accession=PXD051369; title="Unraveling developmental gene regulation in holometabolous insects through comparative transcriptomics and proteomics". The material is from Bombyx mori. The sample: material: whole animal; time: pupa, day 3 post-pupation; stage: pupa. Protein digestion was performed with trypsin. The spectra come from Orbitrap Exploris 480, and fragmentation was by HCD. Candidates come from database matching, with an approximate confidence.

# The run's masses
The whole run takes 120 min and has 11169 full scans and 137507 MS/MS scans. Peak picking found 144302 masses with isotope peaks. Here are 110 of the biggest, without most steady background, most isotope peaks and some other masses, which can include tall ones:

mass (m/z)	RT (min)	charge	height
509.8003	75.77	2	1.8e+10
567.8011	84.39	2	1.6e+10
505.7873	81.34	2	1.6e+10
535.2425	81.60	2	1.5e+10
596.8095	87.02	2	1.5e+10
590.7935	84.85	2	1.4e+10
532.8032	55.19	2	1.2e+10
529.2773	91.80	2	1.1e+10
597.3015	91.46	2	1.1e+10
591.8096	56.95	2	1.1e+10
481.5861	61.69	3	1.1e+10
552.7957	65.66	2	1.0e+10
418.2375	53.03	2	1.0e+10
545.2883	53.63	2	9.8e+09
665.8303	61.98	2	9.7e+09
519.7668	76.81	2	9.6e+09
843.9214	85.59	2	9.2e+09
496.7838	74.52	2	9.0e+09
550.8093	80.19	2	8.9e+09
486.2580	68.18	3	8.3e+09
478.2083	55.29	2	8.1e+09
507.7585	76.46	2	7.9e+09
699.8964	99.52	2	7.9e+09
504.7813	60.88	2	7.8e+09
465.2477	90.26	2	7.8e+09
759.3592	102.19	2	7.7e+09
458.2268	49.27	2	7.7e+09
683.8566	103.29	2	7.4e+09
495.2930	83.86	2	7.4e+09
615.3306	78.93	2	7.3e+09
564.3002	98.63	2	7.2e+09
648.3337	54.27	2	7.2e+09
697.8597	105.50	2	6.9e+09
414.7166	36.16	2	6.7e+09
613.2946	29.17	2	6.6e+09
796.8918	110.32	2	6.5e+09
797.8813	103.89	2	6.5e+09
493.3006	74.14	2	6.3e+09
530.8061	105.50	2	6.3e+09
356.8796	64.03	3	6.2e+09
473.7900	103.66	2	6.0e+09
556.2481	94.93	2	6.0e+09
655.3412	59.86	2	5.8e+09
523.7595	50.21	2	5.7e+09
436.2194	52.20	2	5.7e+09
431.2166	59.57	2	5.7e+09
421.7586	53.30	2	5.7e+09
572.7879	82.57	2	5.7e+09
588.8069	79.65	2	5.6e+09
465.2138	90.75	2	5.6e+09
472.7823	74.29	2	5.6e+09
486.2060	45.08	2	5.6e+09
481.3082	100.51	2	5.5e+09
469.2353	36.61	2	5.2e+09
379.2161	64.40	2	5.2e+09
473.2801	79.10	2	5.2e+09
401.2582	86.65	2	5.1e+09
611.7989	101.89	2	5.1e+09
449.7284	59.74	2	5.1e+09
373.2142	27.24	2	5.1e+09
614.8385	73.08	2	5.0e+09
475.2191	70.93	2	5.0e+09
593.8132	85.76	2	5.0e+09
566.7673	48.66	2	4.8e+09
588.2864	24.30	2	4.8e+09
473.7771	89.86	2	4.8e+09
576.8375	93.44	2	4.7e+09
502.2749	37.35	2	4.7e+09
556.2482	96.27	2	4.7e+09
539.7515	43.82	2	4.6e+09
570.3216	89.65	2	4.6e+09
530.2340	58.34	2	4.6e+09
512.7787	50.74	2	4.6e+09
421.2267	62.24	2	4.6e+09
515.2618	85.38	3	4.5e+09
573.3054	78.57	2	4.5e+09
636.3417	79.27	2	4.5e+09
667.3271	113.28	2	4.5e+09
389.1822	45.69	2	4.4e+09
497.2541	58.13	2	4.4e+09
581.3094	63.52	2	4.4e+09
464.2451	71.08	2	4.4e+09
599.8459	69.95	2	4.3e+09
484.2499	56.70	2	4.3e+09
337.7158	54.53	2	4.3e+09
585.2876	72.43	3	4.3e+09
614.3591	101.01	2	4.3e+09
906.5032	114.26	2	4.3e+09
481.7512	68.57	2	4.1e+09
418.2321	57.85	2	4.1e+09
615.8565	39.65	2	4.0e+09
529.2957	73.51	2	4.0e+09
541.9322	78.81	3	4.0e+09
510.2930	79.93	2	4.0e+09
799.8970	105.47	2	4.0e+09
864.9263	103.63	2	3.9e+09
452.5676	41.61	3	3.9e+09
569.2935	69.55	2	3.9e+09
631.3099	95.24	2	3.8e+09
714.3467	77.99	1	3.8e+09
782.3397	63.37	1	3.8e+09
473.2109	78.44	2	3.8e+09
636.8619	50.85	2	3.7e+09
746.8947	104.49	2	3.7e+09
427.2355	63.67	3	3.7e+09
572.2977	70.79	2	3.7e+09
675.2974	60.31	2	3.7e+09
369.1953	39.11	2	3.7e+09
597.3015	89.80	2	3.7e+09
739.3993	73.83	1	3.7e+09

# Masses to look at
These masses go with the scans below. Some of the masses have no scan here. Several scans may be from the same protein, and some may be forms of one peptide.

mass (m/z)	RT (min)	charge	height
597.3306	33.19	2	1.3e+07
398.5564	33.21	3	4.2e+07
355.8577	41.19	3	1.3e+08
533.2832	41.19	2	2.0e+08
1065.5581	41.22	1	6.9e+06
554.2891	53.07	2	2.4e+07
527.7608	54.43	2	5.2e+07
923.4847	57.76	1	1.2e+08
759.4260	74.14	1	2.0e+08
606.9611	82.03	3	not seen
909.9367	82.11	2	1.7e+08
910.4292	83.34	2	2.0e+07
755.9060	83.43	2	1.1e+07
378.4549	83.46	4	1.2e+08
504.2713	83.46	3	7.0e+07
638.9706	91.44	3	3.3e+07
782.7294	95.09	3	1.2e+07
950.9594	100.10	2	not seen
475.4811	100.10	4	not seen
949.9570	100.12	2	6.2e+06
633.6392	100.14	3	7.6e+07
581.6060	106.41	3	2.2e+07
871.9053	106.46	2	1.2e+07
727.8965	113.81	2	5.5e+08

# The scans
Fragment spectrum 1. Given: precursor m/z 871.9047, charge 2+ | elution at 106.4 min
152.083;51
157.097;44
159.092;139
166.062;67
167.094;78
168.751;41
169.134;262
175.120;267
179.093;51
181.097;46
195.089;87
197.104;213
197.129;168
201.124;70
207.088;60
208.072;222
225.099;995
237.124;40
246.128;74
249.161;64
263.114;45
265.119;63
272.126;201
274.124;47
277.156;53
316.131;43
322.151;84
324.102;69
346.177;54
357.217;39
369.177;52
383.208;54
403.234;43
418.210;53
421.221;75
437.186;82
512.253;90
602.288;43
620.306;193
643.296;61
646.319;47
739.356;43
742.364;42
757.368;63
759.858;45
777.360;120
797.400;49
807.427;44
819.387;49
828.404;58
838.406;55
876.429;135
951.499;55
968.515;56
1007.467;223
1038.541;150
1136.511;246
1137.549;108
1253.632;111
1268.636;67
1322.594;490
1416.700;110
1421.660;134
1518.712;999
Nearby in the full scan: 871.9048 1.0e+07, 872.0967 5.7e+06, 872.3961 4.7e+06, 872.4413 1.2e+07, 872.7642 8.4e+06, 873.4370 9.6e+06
Putative peptide: SHPVWEMVMNELDR, very high
Protein: Very low-density lipoprotein receptor isoform 3 (Q1HQA4)
Marked peaks:
159.092: Imm-W
169.134: int(PV-CO)
175.120: y1
197.104: a2
197.129: int(PV)
207.088: b2-H2O
225.099: b2
316.131: int(WE)
322.151: b3
383.208: int(PVW)
403.234: y3
421.221: b4
512.253: int(PVWE)
643.296: int(PVWEM)
646.319: y5
742.364: int(PVWEMV)
759.858: y12^2
777.360: y6
819.387: y13-H2O^2
876.429: y7
1007.467: y8
1136.511: y9
1322.594: y10
1421.660: y11
1518.712: y12

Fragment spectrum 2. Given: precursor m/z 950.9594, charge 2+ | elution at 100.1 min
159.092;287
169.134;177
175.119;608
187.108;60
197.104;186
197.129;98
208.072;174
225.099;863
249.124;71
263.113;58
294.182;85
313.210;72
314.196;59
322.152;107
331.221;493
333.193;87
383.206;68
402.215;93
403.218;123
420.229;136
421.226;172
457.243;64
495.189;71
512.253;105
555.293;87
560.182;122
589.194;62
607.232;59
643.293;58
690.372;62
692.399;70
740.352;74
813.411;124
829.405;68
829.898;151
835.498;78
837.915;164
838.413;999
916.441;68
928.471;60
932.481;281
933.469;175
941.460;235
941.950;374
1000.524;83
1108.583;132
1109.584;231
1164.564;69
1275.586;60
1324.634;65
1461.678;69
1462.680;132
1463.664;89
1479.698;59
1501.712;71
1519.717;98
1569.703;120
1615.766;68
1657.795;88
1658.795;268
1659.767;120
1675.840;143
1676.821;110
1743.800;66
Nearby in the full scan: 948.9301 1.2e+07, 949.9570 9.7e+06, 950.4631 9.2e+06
Putative peptide: SHPVWEMVMNELDRR with an M+2 precursor, high
Protein: Very low-density lipoprotein receptor isoform 3 (Q1HQA4)
Marked peaks:
159.092: Imm-W
175.119: y1
197.104: a2
225.099: b2
313.210: y2-H2O
314.196: y2-NH3
322.152: b3
331.221: y2
383.206: int(PVW)
421.226: b4
512.253: int(PVWE)
643.293: int(PVWEM)
829.405: y13-NH3^2
837.915: y13^2
838.413: y13^2 isotope
916.441: y7-NH3
933.469: y7
1275.586: y10-NH3
1461.678: y11-NH3
1462.680: y11-NH3 isotope
1657.795: y13-NH3
1658.795: y13-NH3 isotope

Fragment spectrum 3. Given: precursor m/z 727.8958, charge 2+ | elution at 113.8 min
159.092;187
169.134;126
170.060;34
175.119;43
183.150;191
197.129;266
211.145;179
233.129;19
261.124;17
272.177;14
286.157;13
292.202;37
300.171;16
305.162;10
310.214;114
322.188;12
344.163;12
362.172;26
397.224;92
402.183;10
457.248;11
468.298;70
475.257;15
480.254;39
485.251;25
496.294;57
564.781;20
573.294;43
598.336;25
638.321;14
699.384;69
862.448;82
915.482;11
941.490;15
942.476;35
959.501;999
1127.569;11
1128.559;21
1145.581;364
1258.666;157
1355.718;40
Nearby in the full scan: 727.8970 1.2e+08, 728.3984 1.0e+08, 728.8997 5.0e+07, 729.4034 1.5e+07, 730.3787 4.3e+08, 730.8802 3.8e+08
Putative peptide: VPIWPYTLYFR, very high
Protein: Very low-density lipoprotein receptor isoform 3 (Q1HQA4)
Marked peaks:
159.092: Imm-W
169.134: a2
175.119: y1
183.150: int(PI-CO)
197.129: b2
211.145: int(PI)
233.129: int(PY-CO)
261.124: int(PY)
272.177: int(IW-CO)
292.202: b3-H2O
300.171: int(IW)
305.162: y2-NH3
310.214: b3
322.188: y2
344.163: int(PYT-H2O)
362.172: int(PYT)
397.224: int(PIW)
468.298: a4
475.257: int(PYTL)
480.254: y7^2
485.251: y3
496.294: b4
564.781: y8-NH3^2
573.294: y8^2
598.336: y4
638.321: int(PYTLY)
699.384: y5
862.448: y6
941.490: y7-H2O
942.476: y7-NH3
959.501: y7
1127.569: y8-H2O
1128.559: y8-NH3
1145.581: y8
1258.666: y9
1355.718: y10

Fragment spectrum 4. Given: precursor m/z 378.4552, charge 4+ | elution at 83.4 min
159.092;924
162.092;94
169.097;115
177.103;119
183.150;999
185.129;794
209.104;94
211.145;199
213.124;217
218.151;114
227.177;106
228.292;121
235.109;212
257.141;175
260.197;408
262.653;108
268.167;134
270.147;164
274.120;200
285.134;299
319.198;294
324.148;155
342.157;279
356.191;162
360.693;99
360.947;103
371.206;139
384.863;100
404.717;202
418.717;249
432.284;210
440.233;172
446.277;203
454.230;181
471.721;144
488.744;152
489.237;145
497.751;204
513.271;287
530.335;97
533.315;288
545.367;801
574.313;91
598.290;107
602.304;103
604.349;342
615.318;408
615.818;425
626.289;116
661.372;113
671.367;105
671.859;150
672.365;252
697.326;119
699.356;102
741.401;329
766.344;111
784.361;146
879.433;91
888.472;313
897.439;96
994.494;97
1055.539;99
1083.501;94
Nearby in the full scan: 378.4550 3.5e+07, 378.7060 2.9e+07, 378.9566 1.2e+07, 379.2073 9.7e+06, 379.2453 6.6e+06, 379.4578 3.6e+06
Putative peptide: APLGFHFHASWLK, very high
Protein: Very low-density lipoprotein receptor isoform 3 (Q1HQA4)
Marked peaks:
159.092: Imm-W
169.097: b2
260.197: y2
268.167: int(PLG)
342.157: int(GFH)
360.693: y12^4
360.947: y12^4 isotope
371.206: y6^2
446.277: y3
454.230: b8^2
513.271: y8^2
533.315: y4
604.349: y5
615.318: y10^2
615.818: y10^2 isotope
671.859: y11^2
741.401: y6
888.472: y7

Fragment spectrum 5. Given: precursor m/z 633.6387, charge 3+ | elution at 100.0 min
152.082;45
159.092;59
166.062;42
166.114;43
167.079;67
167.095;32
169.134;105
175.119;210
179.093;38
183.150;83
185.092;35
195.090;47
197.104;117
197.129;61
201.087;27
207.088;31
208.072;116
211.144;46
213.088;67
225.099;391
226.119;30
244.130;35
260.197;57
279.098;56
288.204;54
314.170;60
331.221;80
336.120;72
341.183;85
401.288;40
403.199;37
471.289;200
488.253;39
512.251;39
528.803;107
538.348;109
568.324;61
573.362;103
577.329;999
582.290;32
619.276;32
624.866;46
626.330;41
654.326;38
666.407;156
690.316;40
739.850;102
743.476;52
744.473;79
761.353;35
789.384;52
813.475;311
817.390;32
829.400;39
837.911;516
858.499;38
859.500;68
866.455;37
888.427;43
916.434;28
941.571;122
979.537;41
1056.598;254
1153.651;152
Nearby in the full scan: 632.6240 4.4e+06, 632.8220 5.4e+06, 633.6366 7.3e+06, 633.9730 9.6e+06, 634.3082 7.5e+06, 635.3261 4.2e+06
Relative to scan 1, this peptide measures about 156.10 Da heavier. The peaks in common include that scan's b2 and y1. Shifted by that mass, divided by the ion's charge: that scan's y12^2 to 837.911 (y13^2 here).
Putative peptide: SHPVWEMVMNELDRR, high
Protein: Very low-density lipoprotein receptor isoform 3 (Q1HQA4)
Marked peaks:
159.092: Imm-W
166.114: y2^2
175.119: y1
197.104: a2
207.088: b2-H2O
225.099: b2
331.221: y2
512.251: int(PVWE)
582.290: y9^2
739.850: y11^2
789.384: y12^2
829.400: y13-NH3^2
837.911: y13^2
916.434: y7-NH3

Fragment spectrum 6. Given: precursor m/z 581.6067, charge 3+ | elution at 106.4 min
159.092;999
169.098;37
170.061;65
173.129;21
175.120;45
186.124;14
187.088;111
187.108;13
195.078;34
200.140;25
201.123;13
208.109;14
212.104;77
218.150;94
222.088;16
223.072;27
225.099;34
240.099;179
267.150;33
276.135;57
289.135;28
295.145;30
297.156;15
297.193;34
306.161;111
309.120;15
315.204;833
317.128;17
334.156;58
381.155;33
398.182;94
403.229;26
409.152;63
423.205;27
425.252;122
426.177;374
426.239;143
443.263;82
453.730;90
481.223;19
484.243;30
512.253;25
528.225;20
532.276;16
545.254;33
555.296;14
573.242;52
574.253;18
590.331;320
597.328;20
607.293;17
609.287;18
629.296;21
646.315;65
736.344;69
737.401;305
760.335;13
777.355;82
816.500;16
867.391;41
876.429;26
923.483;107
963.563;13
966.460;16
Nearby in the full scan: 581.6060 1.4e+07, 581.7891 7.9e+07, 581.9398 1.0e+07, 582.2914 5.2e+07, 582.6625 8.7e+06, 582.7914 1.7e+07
Same neutral mass as scan 1, in a different charge state and at about the same time. The peaks in common include that scan's b2, y1, y3, y5, y6 and y7.
Putative peptide: SHPVWEMVMNELDR, very high
Protein: Very low-density lipoprotein receptor isoform 3 (Q1HQA4)
Marked peaks:
159.092: Imm-W
175.120: y1
225.099: b2
295.145: b5-H2O^2
403.229: y3
512.253: int(PVWE)
532.276: y4
607.293: b5
629.296: y5-NH3
646.315: y5
736.344: b6
760.335: y6-NH3
777.355: y6
867.391: b7
876.429: y7
966.460: b8

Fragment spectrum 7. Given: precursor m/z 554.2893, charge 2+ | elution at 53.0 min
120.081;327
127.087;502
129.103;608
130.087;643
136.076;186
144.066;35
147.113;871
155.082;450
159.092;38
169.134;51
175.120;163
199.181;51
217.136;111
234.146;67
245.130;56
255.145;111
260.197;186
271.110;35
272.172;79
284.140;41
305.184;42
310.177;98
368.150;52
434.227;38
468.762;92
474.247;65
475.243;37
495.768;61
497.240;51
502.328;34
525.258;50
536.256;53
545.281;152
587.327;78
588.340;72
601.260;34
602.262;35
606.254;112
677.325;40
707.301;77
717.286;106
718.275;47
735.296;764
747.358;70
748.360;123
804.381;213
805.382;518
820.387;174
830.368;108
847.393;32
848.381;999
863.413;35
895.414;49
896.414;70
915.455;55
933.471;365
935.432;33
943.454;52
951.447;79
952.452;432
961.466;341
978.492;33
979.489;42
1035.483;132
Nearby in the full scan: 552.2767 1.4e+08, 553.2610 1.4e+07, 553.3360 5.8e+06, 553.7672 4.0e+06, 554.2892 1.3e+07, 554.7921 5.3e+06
Putative peptide: [Acetyl]-EYRDELIK, low
Protein: Very low-density lipoprotein receptor isoform 3 (Q1HQA4), if the peptide is right
Marked peaks:
129.103: y1-H2O
130.087: y1-NH3
136.076: Imm-Y
144.066: a1
147.113: y1
260.197: y2
368.150: b5^2
468.762: y7^2
502.328: y4
545.281: parent-H2O^2
606.254: b4
707.301: a5
717.286: b5-H2O
718.275: b5-NH3
735.296: b5
820.387: a6
830.368: b6-H2O
848.381: b6
933.471: a7
943.454: b7-H2O
961.466: b7

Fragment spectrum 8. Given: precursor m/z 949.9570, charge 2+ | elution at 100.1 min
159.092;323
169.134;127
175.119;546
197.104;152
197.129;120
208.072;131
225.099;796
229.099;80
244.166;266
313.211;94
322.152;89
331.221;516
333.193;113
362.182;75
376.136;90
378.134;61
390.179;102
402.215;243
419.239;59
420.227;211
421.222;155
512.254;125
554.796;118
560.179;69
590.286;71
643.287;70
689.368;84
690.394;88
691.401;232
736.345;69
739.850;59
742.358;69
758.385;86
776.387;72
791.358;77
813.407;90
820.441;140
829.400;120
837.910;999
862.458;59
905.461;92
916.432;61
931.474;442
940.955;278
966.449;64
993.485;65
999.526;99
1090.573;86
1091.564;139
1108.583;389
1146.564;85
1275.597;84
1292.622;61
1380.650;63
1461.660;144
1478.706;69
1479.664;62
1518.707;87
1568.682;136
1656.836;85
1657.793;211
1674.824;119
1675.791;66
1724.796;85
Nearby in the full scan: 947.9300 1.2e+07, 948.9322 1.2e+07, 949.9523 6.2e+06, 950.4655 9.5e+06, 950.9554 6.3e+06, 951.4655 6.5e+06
The same neutral mass as scan 5, in a different charge state and at about the same time. Shared peaks include scan 5's b2, y1, y2, y11^2 and y13^2.
Putative peptide: SHPVWEMVMNELDRR, very high
Protein: Very low-density lipoprotein receptor isoform 3 (Q1HQA4)
Marked peaks:
159.092: Imm-W
169.134: int(PV-CO)
175.119: y1
197.104: a2
197.129: int(PV)
225.099: b2
313.211: y2-H2O
322.152: b3
331.221: y2
421.222: b4
512.254: int(PVWE)
736.345: b6
739.850: y11^2
742.358: int(PVWEMV)
829.400: y13-NH3^2
837.910: y13^2
916.432: y7-NH3
940.955: parent-H2O^2
966.449: b8
1275.597: y10-NH3
1292.622: y10
1461.660: y11-NH3
1478.706: y11
1568.682: b13
1657.793: y13-NH3
1674.824: y13
1724.796: b14

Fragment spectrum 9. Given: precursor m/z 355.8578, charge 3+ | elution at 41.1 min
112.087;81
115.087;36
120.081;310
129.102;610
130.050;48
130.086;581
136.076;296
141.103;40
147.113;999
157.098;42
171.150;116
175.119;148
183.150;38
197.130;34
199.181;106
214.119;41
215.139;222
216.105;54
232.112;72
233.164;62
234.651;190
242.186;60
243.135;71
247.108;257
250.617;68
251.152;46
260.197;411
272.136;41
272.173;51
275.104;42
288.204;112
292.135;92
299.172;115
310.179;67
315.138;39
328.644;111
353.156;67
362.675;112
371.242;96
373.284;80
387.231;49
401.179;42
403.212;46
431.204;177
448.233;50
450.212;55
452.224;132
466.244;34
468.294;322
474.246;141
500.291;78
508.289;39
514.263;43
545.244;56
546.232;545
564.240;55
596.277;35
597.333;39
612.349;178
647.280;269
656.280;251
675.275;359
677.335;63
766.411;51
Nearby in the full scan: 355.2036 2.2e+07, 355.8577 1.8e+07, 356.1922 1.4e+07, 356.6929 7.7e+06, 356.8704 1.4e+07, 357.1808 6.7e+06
Putative peptide: EYRDELIK, very high
Protein: Very low-density lipoprotein receptor isoform 3 (Q1HQA4)
Marked peaks:
112.087: Imm-R-NH3
129.102: y1-H2O
130.086: y1-NH3
136.076: Imm-Y
147.113: y1
216.105: b3-H2O^2
242.186: y2-H2O
260.197: y2
275.104: b2-H2O
373.284: y3
387.231: y6^2
401.179: int(RDE)
431.204: b3-H2O
514.263: int(RDEL)
546.232: b4-H2O
564.240: b4
675.275: b5-H2O

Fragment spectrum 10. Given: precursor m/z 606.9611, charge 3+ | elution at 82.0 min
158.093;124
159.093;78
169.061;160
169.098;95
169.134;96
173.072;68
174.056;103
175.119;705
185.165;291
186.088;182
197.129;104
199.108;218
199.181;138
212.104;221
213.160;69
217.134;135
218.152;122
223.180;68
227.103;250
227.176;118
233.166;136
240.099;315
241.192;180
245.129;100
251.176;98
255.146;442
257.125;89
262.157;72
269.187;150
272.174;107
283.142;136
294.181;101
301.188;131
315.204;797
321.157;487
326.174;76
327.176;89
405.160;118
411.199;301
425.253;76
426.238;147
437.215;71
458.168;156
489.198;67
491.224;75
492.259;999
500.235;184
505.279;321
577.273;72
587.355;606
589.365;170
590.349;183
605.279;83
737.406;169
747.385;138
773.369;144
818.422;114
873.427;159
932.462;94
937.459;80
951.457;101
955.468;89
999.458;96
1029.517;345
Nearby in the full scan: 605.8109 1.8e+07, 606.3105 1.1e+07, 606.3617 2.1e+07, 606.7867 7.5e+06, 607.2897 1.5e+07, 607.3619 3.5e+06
Putative peptide: GQPFC[Carbamidomethyl]SLPNAC[Carbamidomethyl]PLTTR, very high
Protein: Very low-density lipoprotein receptor isoform 3 (Q1HQA4)
Marked peaks:
158.093: a2
169.061: b2-NH3
175.119: y1
186.088: b2
255.146: a3
283.142: b3
294.181: y5^2
405.160: int(PFC[Carbamidomethyl])
587.355: y5
605.279: int(PFC[Carbamidomethyl]SL)
747.385: y6
818.422: y7
932.462: y8
1029.517: y9

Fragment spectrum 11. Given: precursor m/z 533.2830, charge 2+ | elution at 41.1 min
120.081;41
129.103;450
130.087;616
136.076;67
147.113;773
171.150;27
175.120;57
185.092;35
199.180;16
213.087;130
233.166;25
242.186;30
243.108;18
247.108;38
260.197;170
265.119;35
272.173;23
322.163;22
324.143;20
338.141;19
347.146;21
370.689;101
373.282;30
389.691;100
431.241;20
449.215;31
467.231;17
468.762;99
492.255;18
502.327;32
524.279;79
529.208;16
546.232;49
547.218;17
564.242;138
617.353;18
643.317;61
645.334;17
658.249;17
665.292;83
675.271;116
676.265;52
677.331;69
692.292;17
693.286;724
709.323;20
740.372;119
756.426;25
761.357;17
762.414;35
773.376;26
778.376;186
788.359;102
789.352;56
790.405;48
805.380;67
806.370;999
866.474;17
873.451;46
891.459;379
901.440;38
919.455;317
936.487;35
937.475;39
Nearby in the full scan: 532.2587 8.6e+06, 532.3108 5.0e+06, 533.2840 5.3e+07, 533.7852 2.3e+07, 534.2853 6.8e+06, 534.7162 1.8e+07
The same neutral mass as scan 9, at another charge and at about the same time. The peaks in common include that scan's b4, y1, y2 and y3.
Putative peptide: EYRDELIK, very high
Protein: Very low-density lipoprotein receptor isoform 3 (Q1HQA4)
Marked peaks:
129.103: y1-H2O
130.087: y1-NH3
136.076: Imm-Y
147.113: y1
242.186: y2-H2O
260.197: y2
265.119: a2
338.141: b5-H2O^2
347.146: b5^2
373.282: y3
449.215: b3
468.762: y7^2
502.327: y4
524.279: parent-H2O^2
546.232: b4-H2O
547.218: b4-NH3
564.242: b4
617.353: y5
665.292: a5
675.271: b5-H2O
676.265: b5-NH3
693.286: b5
756.426: y6-NH3
778.376: a6
788.359: b6-H2O
806.370: b6
891.459: a7
901.440: b7-H2O
919.455: b7

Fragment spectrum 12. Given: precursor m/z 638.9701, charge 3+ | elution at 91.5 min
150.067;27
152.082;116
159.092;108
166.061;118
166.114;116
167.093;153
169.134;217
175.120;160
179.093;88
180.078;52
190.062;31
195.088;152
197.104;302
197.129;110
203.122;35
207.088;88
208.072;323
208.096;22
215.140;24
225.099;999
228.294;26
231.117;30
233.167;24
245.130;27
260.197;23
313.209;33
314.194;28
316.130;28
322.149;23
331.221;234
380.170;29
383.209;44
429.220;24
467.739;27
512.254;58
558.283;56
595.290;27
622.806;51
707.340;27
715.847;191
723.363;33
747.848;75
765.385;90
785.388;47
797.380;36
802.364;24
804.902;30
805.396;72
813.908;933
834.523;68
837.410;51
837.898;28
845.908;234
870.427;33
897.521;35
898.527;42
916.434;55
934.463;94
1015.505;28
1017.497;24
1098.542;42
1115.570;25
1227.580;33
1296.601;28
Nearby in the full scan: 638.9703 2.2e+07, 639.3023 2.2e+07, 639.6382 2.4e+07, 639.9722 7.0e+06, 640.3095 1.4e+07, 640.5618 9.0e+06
Against scan 8, this peptide measures about 15.99 Da heavier. The peaks in common include scan 8's b2, b3, y1 and y2. Shifted by that mass, divided by the ion's charge: that scan's y11^2 to 747.848, y13^2 to 845.908.
Putative peptide: SHPVWEM[Oxidation]VMNELDRR, high
Protein: Very low-density lipoprotein receptor isoform 3 (Q1HQA4)
Marked peaks:
159.092: Imm-W
166.114: y2^2
175.120: y1
197.104: a2
207.088: b2-H2O
225.099: b2
313.209: y2-H2O
314.194: y2-NH3
322.149: b3
331.221: y2
383.209: int(PVW)
429.220: y3-NH3
512.254: int(PVWE)
715.847: y11-CH4SO^2
747.848: y11^2
765.385: y12-CH4SO^2
785.388: y6-NH3
797.380: y12^2
813.908: y13-CH4SO^2
845.908: y13^2
916.434: y7-NH3
1015.505: y8-NH3
1115.570: y9-CH4SO

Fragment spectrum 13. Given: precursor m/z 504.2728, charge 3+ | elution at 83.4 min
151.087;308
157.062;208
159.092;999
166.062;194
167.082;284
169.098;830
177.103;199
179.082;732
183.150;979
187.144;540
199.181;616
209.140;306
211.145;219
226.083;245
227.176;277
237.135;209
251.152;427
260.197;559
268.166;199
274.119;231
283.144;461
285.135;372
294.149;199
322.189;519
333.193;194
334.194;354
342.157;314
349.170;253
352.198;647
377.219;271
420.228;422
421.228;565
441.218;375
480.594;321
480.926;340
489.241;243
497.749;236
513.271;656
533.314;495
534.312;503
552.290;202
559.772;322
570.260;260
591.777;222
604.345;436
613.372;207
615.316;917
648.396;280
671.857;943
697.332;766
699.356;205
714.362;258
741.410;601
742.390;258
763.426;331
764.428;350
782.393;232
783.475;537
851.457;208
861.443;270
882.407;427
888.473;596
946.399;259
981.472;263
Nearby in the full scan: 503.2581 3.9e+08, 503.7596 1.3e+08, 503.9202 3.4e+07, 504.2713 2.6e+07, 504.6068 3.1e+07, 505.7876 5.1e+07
The same neutral mass as scan 4, in a different charge state and at about the same time. Recurring here: scan 4's y2, y4, y5, y6, y7, y8^2, y10^2 and y11^2.
Putative peptide: APLGFHFHASWLK, very high
Protein: Very low-density lipoprotein receptor isoform 3 (Q1HQA4)
Marked peaks:
151.087: b2-H2O
159.092: Imm-W
169.098: b2
260.197: y2
268.166: int(PLG)
342.157: int(GFH)
480.594: y12^3
480.926: y12^3 isotope
513.271: y8^2
533.314: y4
552.290: int(PLGFH)
604.345: y5
615.316: y10^2
671.857: y11^2
741.410: y6
888.473: y7

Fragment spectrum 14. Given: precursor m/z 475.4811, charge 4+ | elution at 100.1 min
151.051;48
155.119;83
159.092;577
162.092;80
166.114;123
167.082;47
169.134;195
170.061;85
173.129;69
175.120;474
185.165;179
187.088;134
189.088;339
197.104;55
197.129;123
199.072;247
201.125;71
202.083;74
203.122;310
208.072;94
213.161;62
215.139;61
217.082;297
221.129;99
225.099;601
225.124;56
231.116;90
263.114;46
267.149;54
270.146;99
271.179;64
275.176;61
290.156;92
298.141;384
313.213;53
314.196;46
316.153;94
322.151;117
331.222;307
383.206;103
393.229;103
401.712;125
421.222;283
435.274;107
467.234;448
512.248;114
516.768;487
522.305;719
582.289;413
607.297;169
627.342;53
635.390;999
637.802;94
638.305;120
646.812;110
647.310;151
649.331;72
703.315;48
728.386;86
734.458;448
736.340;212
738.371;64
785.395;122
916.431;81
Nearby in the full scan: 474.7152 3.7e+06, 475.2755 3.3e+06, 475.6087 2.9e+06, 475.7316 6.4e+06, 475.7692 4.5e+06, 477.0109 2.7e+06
The same neutral mass as scan 5, in a different charge state and at about the same time. Recurring here: that scan's b2, y1, y2, y2^2 and y9^2.
Putative peptide: SHPVWEMVMNELDRR, very high
Protein: Very low-density lipoprotein receptor isoform 3 (Q1HQA4)
Marked peaks:
159.092: Imm-W
166.114: y2^2
169.134: int(PV-CO)
175.120: y1
197.104: a2
197.129: int(PV)
203.122: int(MV-CO)
225.099: b2
231.116: int(MV)
313.213: y2-H2O
314.196: y2-NH3
322.151: b3
331.222: y2
383.206: int(PVW)
393.229: a4
401.712: y6^2
421.222: b4
467.234: y7^2
516.768: y8^2
582.289: y9^2
607.297: b5
637.802: y10-H2O^2
638.305: y10-NH3^2
646.812: y10^2
647.310: y10^2 isotope
736.340: b6
785.395: y6-NH3
916.431: y7-NH3

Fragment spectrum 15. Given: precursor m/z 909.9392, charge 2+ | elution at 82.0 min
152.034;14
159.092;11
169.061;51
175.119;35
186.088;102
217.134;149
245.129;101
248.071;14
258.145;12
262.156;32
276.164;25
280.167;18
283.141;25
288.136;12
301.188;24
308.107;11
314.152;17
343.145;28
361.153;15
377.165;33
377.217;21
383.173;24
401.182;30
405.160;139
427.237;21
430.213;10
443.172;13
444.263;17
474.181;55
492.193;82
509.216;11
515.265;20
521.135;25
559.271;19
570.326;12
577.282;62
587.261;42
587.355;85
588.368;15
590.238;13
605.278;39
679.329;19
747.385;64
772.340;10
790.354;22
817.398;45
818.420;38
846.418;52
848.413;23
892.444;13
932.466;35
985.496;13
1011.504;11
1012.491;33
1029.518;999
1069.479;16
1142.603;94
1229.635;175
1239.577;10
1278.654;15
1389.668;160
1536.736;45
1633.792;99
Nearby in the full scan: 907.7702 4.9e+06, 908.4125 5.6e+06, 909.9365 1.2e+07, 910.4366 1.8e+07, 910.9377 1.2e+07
Same neutral mass as scan 10, at another charge and at about the same time. The peaks in common include that scan's b2, b3, y1, y5, y6, y7, y8 and y9.
Putative peptide: GQPFC[Carbamidomethyl]SLPNAC[Carbamidomethyl]PLTTR, very high
Protein: Very low-density lipoprotein receptor isoform 3 (Q1HQA4)
Marked peaks:
169.061: b2-NH3
175.119: y1
186.088: b2
217.134: int(PF-CO)
245.129: int(PF)
248.071: int(C[Carbamidomethyl]S)
276.164: y2
283.141: b3
308.107: int(FC[Carbamidomethyl])
343.145: int(C[Carbamidomethyl]SL-H2O)
361.153: int(C[Carbamidomethyl]SL)
377.217: y3
405.160: int(PFC[Carbamidomethyl])
430.213: b4
443.172: int(PNAC[Carbamidomethyl])
492.193: int(PFC[Carbamidomethyl]S)
515.265: y9^2
570.326: y5-NH3
587.355: y5
590.238: b5
605.278: int(PFC[Carbamidomethyl]SL)
747.385: y6
772.340: b7-H2O
790.354: b7
817.398: y14^2
818.420: y7
932.466: y8
1011.504: y9-H2O
1012.491: y9-NH3
1029.518: y9
1142.603: y10
1229.635: y11
1389.668: y12
1536.736: y13
1633.792: y14

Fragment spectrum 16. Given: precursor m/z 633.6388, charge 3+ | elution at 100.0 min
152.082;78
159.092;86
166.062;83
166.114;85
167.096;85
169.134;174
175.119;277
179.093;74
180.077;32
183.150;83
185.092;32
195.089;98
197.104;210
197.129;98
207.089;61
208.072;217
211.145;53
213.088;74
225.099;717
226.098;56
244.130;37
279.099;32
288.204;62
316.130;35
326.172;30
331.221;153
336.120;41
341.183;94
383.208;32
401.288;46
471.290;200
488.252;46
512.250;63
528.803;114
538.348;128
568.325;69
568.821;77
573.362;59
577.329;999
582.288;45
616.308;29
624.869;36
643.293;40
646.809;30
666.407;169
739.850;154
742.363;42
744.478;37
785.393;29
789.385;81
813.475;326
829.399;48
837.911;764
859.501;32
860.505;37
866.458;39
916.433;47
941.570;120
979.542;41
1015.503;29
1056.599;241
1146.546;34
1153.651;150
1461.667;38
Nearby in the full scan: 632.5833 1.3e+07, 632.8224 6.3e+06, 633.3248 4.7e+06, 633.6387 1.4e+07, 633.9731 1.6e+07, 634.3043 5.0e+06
Same precursor as scan 5 and at about the same time. Shared peaks include that scan's b2, y1, y2, y2^2, y9^2, y11^2, y12^2 and y13^2.
Putative peptide: SHPVWEMVMNELDRR, very high
Protein: Very low-density lipoprotein receptor isoform 3 (Q1HQA4)
Marked peaks:
159.092: Imm-W
166.114: y2^2
175.119: y1
197.104: a2
207.089: b2-H2O
225.099: b2
331.221: y2
383.208: int(PVW)
512.250: int(PVWE)
582.288: y9^2
643.293: int(PVWEM)
646.809: y10^2
739.850: y11^2
742.363: int(PVWEMV)
785.393: y6-NH3
789.385: y12^2
829.399: y13-NH3^2
837.911: y13^2
916.433: y7-NH3
1015.503: y8-NH3
1146.546: y9-NH3
1461.667: y11-NH3

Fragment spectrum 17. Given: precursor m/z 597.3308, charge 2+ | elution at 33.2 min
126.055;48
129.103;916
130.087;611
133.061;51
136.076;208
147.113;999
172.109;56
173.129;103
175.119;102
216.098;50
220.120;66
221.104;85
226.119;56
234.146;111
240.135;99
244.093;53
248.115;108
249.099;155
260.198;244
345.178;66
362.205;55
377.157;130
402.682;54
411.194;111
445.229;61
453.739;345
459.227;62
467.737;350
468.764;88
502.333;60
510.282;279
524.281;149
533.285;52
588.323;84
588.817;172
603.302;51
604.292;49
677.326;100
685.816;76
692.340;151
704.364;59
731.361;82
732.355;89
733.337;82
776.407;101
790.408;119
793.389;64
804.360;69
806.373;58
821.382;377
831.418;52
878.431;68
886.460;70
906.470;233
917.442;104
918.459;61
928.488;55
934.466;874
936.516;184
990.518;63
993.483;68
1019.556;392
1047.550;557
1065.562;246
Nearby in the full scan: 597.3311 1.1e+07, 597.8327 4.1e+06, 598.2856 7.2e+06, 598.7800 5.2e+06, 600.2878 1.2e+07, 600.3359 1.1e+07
Relative to scan 9, this peptide measures about 128.10 Da heavier. The peaks in common include that scan's y1 and y2. Moved by the same mass: scan 9's b4 to 692.340 (b5 here).
Putative peptide: KEYRDELIK, very high
Protein: Very low-density lipoprotein receptor isoform 3 (Q1HQA4)
Marked peaks:
129.103: y1-H2O
130.087: y1-NH3
136.076: Imm-Y
147.113: y1
240.135: b2-H2O
260.198: y2
402.682: b6-NH3^2
411.194: b6^2
459.227: b7-NH3^2
467.737: b7^2
468.764: y7^2
524.281: b8^2
533.285: y8^2
588.323: parent-H2O^2
588.817: parent-NH3^2
692.340: b5
793.389: a6
804.360: b6-NH3
821.382: b6
906.470: a7
917.442: b7-NH3
934.466: b7
936.516: y7
1019.556: a8
1047.550: b8
1065.562: y8

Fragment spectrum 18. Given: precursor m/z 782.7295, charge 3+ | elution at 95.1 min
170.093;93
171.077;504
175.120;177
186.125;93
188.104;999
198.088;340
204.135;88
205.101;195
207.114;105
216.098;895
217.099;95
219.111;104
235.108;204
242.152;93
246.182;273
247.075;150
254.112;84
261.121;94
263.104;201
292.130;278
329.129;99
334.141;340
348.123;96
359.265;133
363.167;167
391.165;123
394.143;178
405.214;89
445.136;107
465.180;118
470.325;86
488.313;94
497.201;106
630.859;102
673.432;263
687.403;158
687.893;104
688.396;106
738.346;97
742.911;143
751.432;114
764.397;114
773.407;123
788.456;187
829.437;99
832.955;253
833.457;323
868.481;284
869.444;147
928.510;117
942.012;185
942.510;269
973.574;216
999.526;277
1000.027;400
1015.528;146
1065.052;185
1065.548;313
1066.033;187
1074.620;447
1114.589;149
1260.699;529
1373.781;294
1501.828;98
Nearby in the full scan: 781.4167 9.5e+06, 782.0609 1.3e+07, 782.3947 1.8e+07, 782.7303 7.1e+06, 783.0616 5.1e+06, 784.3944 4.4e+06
Putative peptide: no peptide assigned

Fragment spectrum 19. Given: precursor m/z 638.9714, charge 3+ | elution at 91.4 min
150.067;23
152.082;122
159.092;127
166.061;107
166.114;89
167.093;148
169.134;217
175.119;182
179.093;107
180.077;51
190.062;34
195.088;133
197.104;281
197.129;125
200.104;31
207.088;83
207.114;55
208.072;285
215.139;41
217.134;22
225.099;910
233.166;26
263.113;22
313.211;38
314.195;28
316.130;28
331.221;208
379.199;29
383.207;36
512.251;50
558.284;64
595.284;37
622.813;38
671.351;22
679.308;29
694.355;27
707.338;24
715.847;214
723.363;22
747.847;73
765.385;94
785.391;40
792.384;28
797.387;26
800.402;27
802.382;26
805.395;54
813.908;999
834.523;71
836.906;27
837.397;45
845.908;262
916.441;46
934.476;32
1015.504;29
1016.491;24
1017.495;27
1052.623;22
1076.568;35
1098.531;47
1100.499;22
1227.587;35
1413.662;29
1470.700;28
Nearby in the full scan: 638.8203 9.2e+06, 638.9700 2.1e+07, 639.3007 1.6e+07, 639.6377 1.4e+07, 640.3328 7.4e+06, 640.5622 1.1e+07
The same precursor as scan 12 and at about the same time. Shared peaks include scan 12's b2, y1, y2, y2^2, y11^2, y12^2 and y13^2.
Putative peptide: SHPVWEM[Oxidation]VMNELDRR, high
Protein: Very low-density lipoprotein receptor isoform 3 (Q1HQA4)
Marked peaks:
159.092: Imm-W
166.114: y2^2
175.119: y1
197.104: a2
207.088: b2-H2O
225.099: b2
313.211: y2-H2O
314.195: y2-NH3
331.221: y2
383.207: int(PVW)
512.251: int(PVWE)
671.351: y5-NH3
715.847: y11-CH4SO^2
747.847: y11^2
765.385: y12-CH4SO^2
785.391: y6-NH3
797.387: y12^2
813.908: y13-CH4SO^2
836.906: y13-H2O^2
837.397: y13-NH3^2
845.908: y13^2
916.441: y7-NH3
1015.504: y8-NH3

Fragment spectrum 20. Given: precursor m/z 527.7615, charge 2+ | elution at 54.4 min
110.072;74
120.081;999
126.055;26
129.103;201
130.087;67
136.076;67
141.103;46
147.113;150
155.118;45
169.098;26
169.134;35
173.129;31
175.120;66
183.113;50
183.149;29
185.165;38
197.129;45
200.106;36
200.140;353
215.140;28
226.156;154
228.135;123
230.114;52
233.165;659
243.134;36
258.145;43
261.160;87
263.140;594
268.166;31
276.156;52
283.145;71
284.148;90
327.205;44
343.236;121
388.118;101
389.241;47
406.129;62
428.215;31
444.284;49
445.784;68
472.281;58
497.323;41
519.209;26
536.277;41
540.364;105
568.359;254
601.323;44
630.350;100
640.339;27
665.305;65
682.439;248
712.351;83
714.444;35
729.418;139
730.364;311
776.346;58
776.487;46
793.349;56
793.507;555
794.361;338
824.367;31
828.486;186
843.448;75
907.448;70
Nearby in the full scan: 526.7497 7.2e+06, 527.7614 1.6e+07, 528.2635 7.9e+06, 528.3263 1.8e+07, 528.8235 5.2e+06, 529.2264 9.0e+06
Putative peptide: FIEEM[Oxidation]LEK, very high
Protein: Very low-density lipoprotein receptor isoform 3 (Q1HQA4)
Marked peaks:
120.081: Imm-F
129.103: y1-H2O
130.087: y1-NH3
147.113: y1
233.165: a2
258.145: y2-H2O
261.160: b2
276.156: y2
388.118: int(EEM[Oxidation]-H2O)
389.241: y3
406.129: int(EEM[Oxidation])
472.281: y4-CH4SO
536.277: y4
601.323: y5-CH4SO
730.364: y6-CH4SO
776.346: y6-H2O
794.361: y6
843.448: y7-CH4SO
907.448: y7
Probably mixed in: NIVVGETPVK (2+, m/z 528.31): b2 228.135, b3 327.205, y3 343.236, y4 444.284, y6 630.350, y7 729.418, y8 828.486

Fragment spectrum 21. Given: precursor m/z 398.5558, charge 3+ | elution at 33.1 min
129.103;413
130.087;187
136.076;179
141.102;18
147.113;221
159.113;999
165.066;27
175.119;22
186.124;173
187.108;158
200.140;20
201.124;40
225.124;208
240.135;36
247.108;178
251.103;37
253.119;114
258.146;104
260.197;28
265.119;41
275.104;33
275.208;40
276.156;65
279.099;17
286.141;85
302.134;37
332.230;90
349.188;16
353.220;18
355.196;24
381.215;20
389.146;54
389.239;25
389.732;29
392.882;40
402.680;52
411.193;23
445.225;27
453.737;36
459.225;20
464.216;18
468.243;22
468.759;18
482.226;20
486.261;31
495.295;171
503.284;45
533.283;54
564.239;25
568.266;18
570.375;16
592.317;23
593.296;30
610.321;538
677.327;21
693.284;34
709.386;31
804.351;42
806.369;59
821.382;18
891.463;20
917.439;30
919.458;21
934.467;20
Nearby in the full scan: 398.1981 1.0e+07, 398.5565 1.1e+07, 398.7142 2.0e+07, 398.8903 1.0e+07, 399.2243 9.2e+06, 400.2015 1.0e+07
Same neutral mass as scan 17, in a different charge state and at about the same time. The peaks in common include scan 17's b6, b6^2, b7, y1, y2, y7^2 and y8^2.
Putative peptide: KEYRDELIK, very high
Protein: Very low-density lipoprotein receptor isoform 3 (Q1HQA4)
Marked peaks:
129.103: y1-H2O
130.087: y1-NH3
136.076: Imm-Y
147.113: y1
240.135: b2-H2O
258.146: b2
260.197: y2
392.882: parent-NH3^3
402.680: b6-NH3^2
411.193: b6^2
459.225: b7-NH3^2
468.759: y7^2
533.283: y8^2
564.239: int(EYRD)
804.351: b6-NH3
821.382: b6
917.439: b7-NH3
934.467: b7

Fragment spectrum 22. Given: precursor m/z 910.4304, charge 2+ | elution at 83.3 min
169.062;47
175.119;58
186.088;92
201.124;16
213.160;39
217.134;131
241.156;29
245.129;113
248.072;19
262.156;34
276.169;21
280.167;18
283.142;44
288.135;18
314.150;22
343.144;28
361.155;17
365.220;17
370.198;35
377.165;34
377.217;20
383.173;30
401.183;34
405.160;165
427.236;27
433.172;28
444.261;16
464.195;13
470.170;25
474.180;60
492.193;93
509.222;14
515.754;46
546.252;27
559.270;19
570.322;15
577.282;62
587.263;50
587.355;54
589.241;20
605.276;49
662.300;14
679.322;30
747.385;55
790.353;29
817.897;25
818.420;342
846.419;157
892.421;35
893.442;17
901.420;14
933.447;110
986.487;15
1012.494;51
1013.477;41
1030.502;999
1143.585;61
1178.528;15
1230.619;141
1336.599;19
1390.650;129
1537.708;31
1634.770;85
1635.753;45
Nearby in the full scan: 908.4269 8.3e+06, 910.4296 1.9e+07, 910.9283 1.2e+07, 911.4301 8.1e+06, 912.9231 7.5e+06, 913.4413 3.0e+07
Against scan 15, this peptide measures about 0.98 Da heavier. The peaks in common include that scan's b3, b7, y1, y2, y3, y5, y6 and y7. Shifted by that mass, divided by the ion's charge: scan 15's y8 to 933.447, y9 to 1030.502, y9^2 to 515.754, y10 to 1143.585, y11 to 1230.619.
Putative peptide: GQPFC[Carbamidomethyl]SLPN[Deamidated]AC[Carbamidomethyl]PLTTR, very high
Protein: Very low-density lipoprotein receptor isoform 3 (Q1HQA4)
Marked peaks:
169.062: b2-NH3
175.119: y1
186.088: b2
201.124: int(SL)
217.134: int(PF-CO)
245.129: int(PF)
248.072: int(C[Carbamidomethyl]S)
276.169: y2
283.142: b3
343.144: int(C[Carbamidomethyl]SL-H2O)
361.155: int(C[Carbamidomethyl]SL)
377.217: y3
405.160: int(PFC[Carbamidomethyl])
492.193: int(PFC[Carbamidomethyl]S)
515.754: y9^2
570.322: y5-NH3
587.355: y5
605.276: int(PFC[Carbamidomethyl]SL)
747.385: y6
790.353: b7
817.897: y14^2
818.420: y7
901.420: parent-H2O^2
933.447: y8
1012.494: y9-H2O
1013.477: y9-NH3
1030.502: y9
1143.585: y10
1230.619: y11
1390.650: y12
1537.708: y13
1634.770: y14

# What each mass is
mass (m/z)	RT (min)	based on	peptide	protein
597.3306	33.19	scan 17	KEYRDELIK	Very low-density lipoprotein receptor isoform 3 (Q1HQA4)
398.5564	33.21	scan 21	KEYRDELIK	Very low-density lipoprotein receptor isoform 3 (Q1HQA4)
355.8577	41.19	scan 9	EYRDELIK	Very low-density lipoprotein receptor isoform 3 (Q1HQA4)
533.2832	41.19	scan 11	EYRDELIK	Very low-density lipoprotein receptor isoform 3 (Q1HQA4)
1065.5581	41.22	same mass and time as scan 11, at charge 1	EYRDELIK	Very low-density lipoprotein receptor isoform 3 (Q1HQA4)
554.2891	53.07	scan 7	[Acetyl]-EYRDELIK (only a guess)	Very low-density lipoprotein receptor isoform 3 (Q1HQA4), if the peptide is right
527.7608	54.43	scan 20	FIEEM[Oxidation]LEK	Very low-density lipoprotein receptor isoform 3 (Q1HQA4)
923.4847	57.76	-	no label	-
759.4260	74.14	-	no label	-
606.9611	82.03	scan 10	GQPFC[Carbamidomethyl]SLPNAC[Carbamidomethyl]PLTTR	Very low-density lipoprotein receptor isoform 3 (Q1HQA4)
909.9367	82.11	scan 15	GQPFC[Carbamidomethyl]SLPNAC[Carbamidomethyl]PLTTR	Very low-density lipoprotein receptor isoform 3 (Q1HQA4)
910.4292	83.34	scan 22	GQPFC[Carbamidomethyl]SLPN[Deamidated]AC[Carbamidomethyl]PLTTR	Very low-density lipoprotein receptor isoform 3 (Q1HQA4)
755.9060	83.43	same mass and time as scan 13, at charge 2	APLGFHFHASWLK	Very low-density lipoprotein receptor isoform 3 (Q1HQA4)
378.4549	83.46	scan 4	APLGFHFHASWLK	Very low-density lipoprotein receptor isoform 3 (Q1HQA4)
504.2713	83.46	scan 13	APLGFHFHASWLK	Very low-density lipoprotein receptor isoform 3 (Q1HQA4)
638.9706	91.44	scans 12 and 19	SHPVWEM[Oxidation]VMNELDRR	Very low-density lipoprotein receptor isoform 3 (Q1HQA4)
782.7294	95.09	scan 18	no label	-
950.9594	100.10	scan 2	SHPVWEMVMNELDRR with an M+2 precursor	Very low-density lipoprotein receptor isoform 3 (Q1HQA4)
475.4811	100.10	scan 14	SHPVWEMVMNELDRR	Very low-density lipoprotein receptor isoform 3 (Q1HQA4)
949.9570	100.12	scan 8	SHPVWEMVMNELDRR	Very low-density lipoprotein receptor isoform 3 (Q1HQA4)
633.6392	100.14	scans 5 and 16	SHPVWEMVMNELDRR	Very low-density lipoprotein receptor isoform 3 (Q1HQA4)
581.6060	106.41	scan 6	SHPVWEMVMNELDR	Very low-density lipoprotein receptor isoform 3 (Q1HQA4)
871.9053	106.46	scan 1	SHPVWEMVMNELDR	Very low-density lipoprotein receptor isoform 3 (Q1HQA4)
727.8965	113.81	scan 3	VPIWPYTLYFR	Very low-density lipoprotein receptor isoform 3 (Q1HQA4)

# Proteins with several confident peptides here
- Scans 1, 2, 3, 4, 5, 6, 8, 9, 10, 11, 12, 13, 14, 15, 16, 17, 19, 20, 21 and 22: 8 peptides of Very low-density lipoprotein receptor isoform 3 (Q1HQA4). These scans cover residues 341-351, 367-381, 425-437, 440-456 and 495-510 of its 544 residues. Scan 7 may belong here too.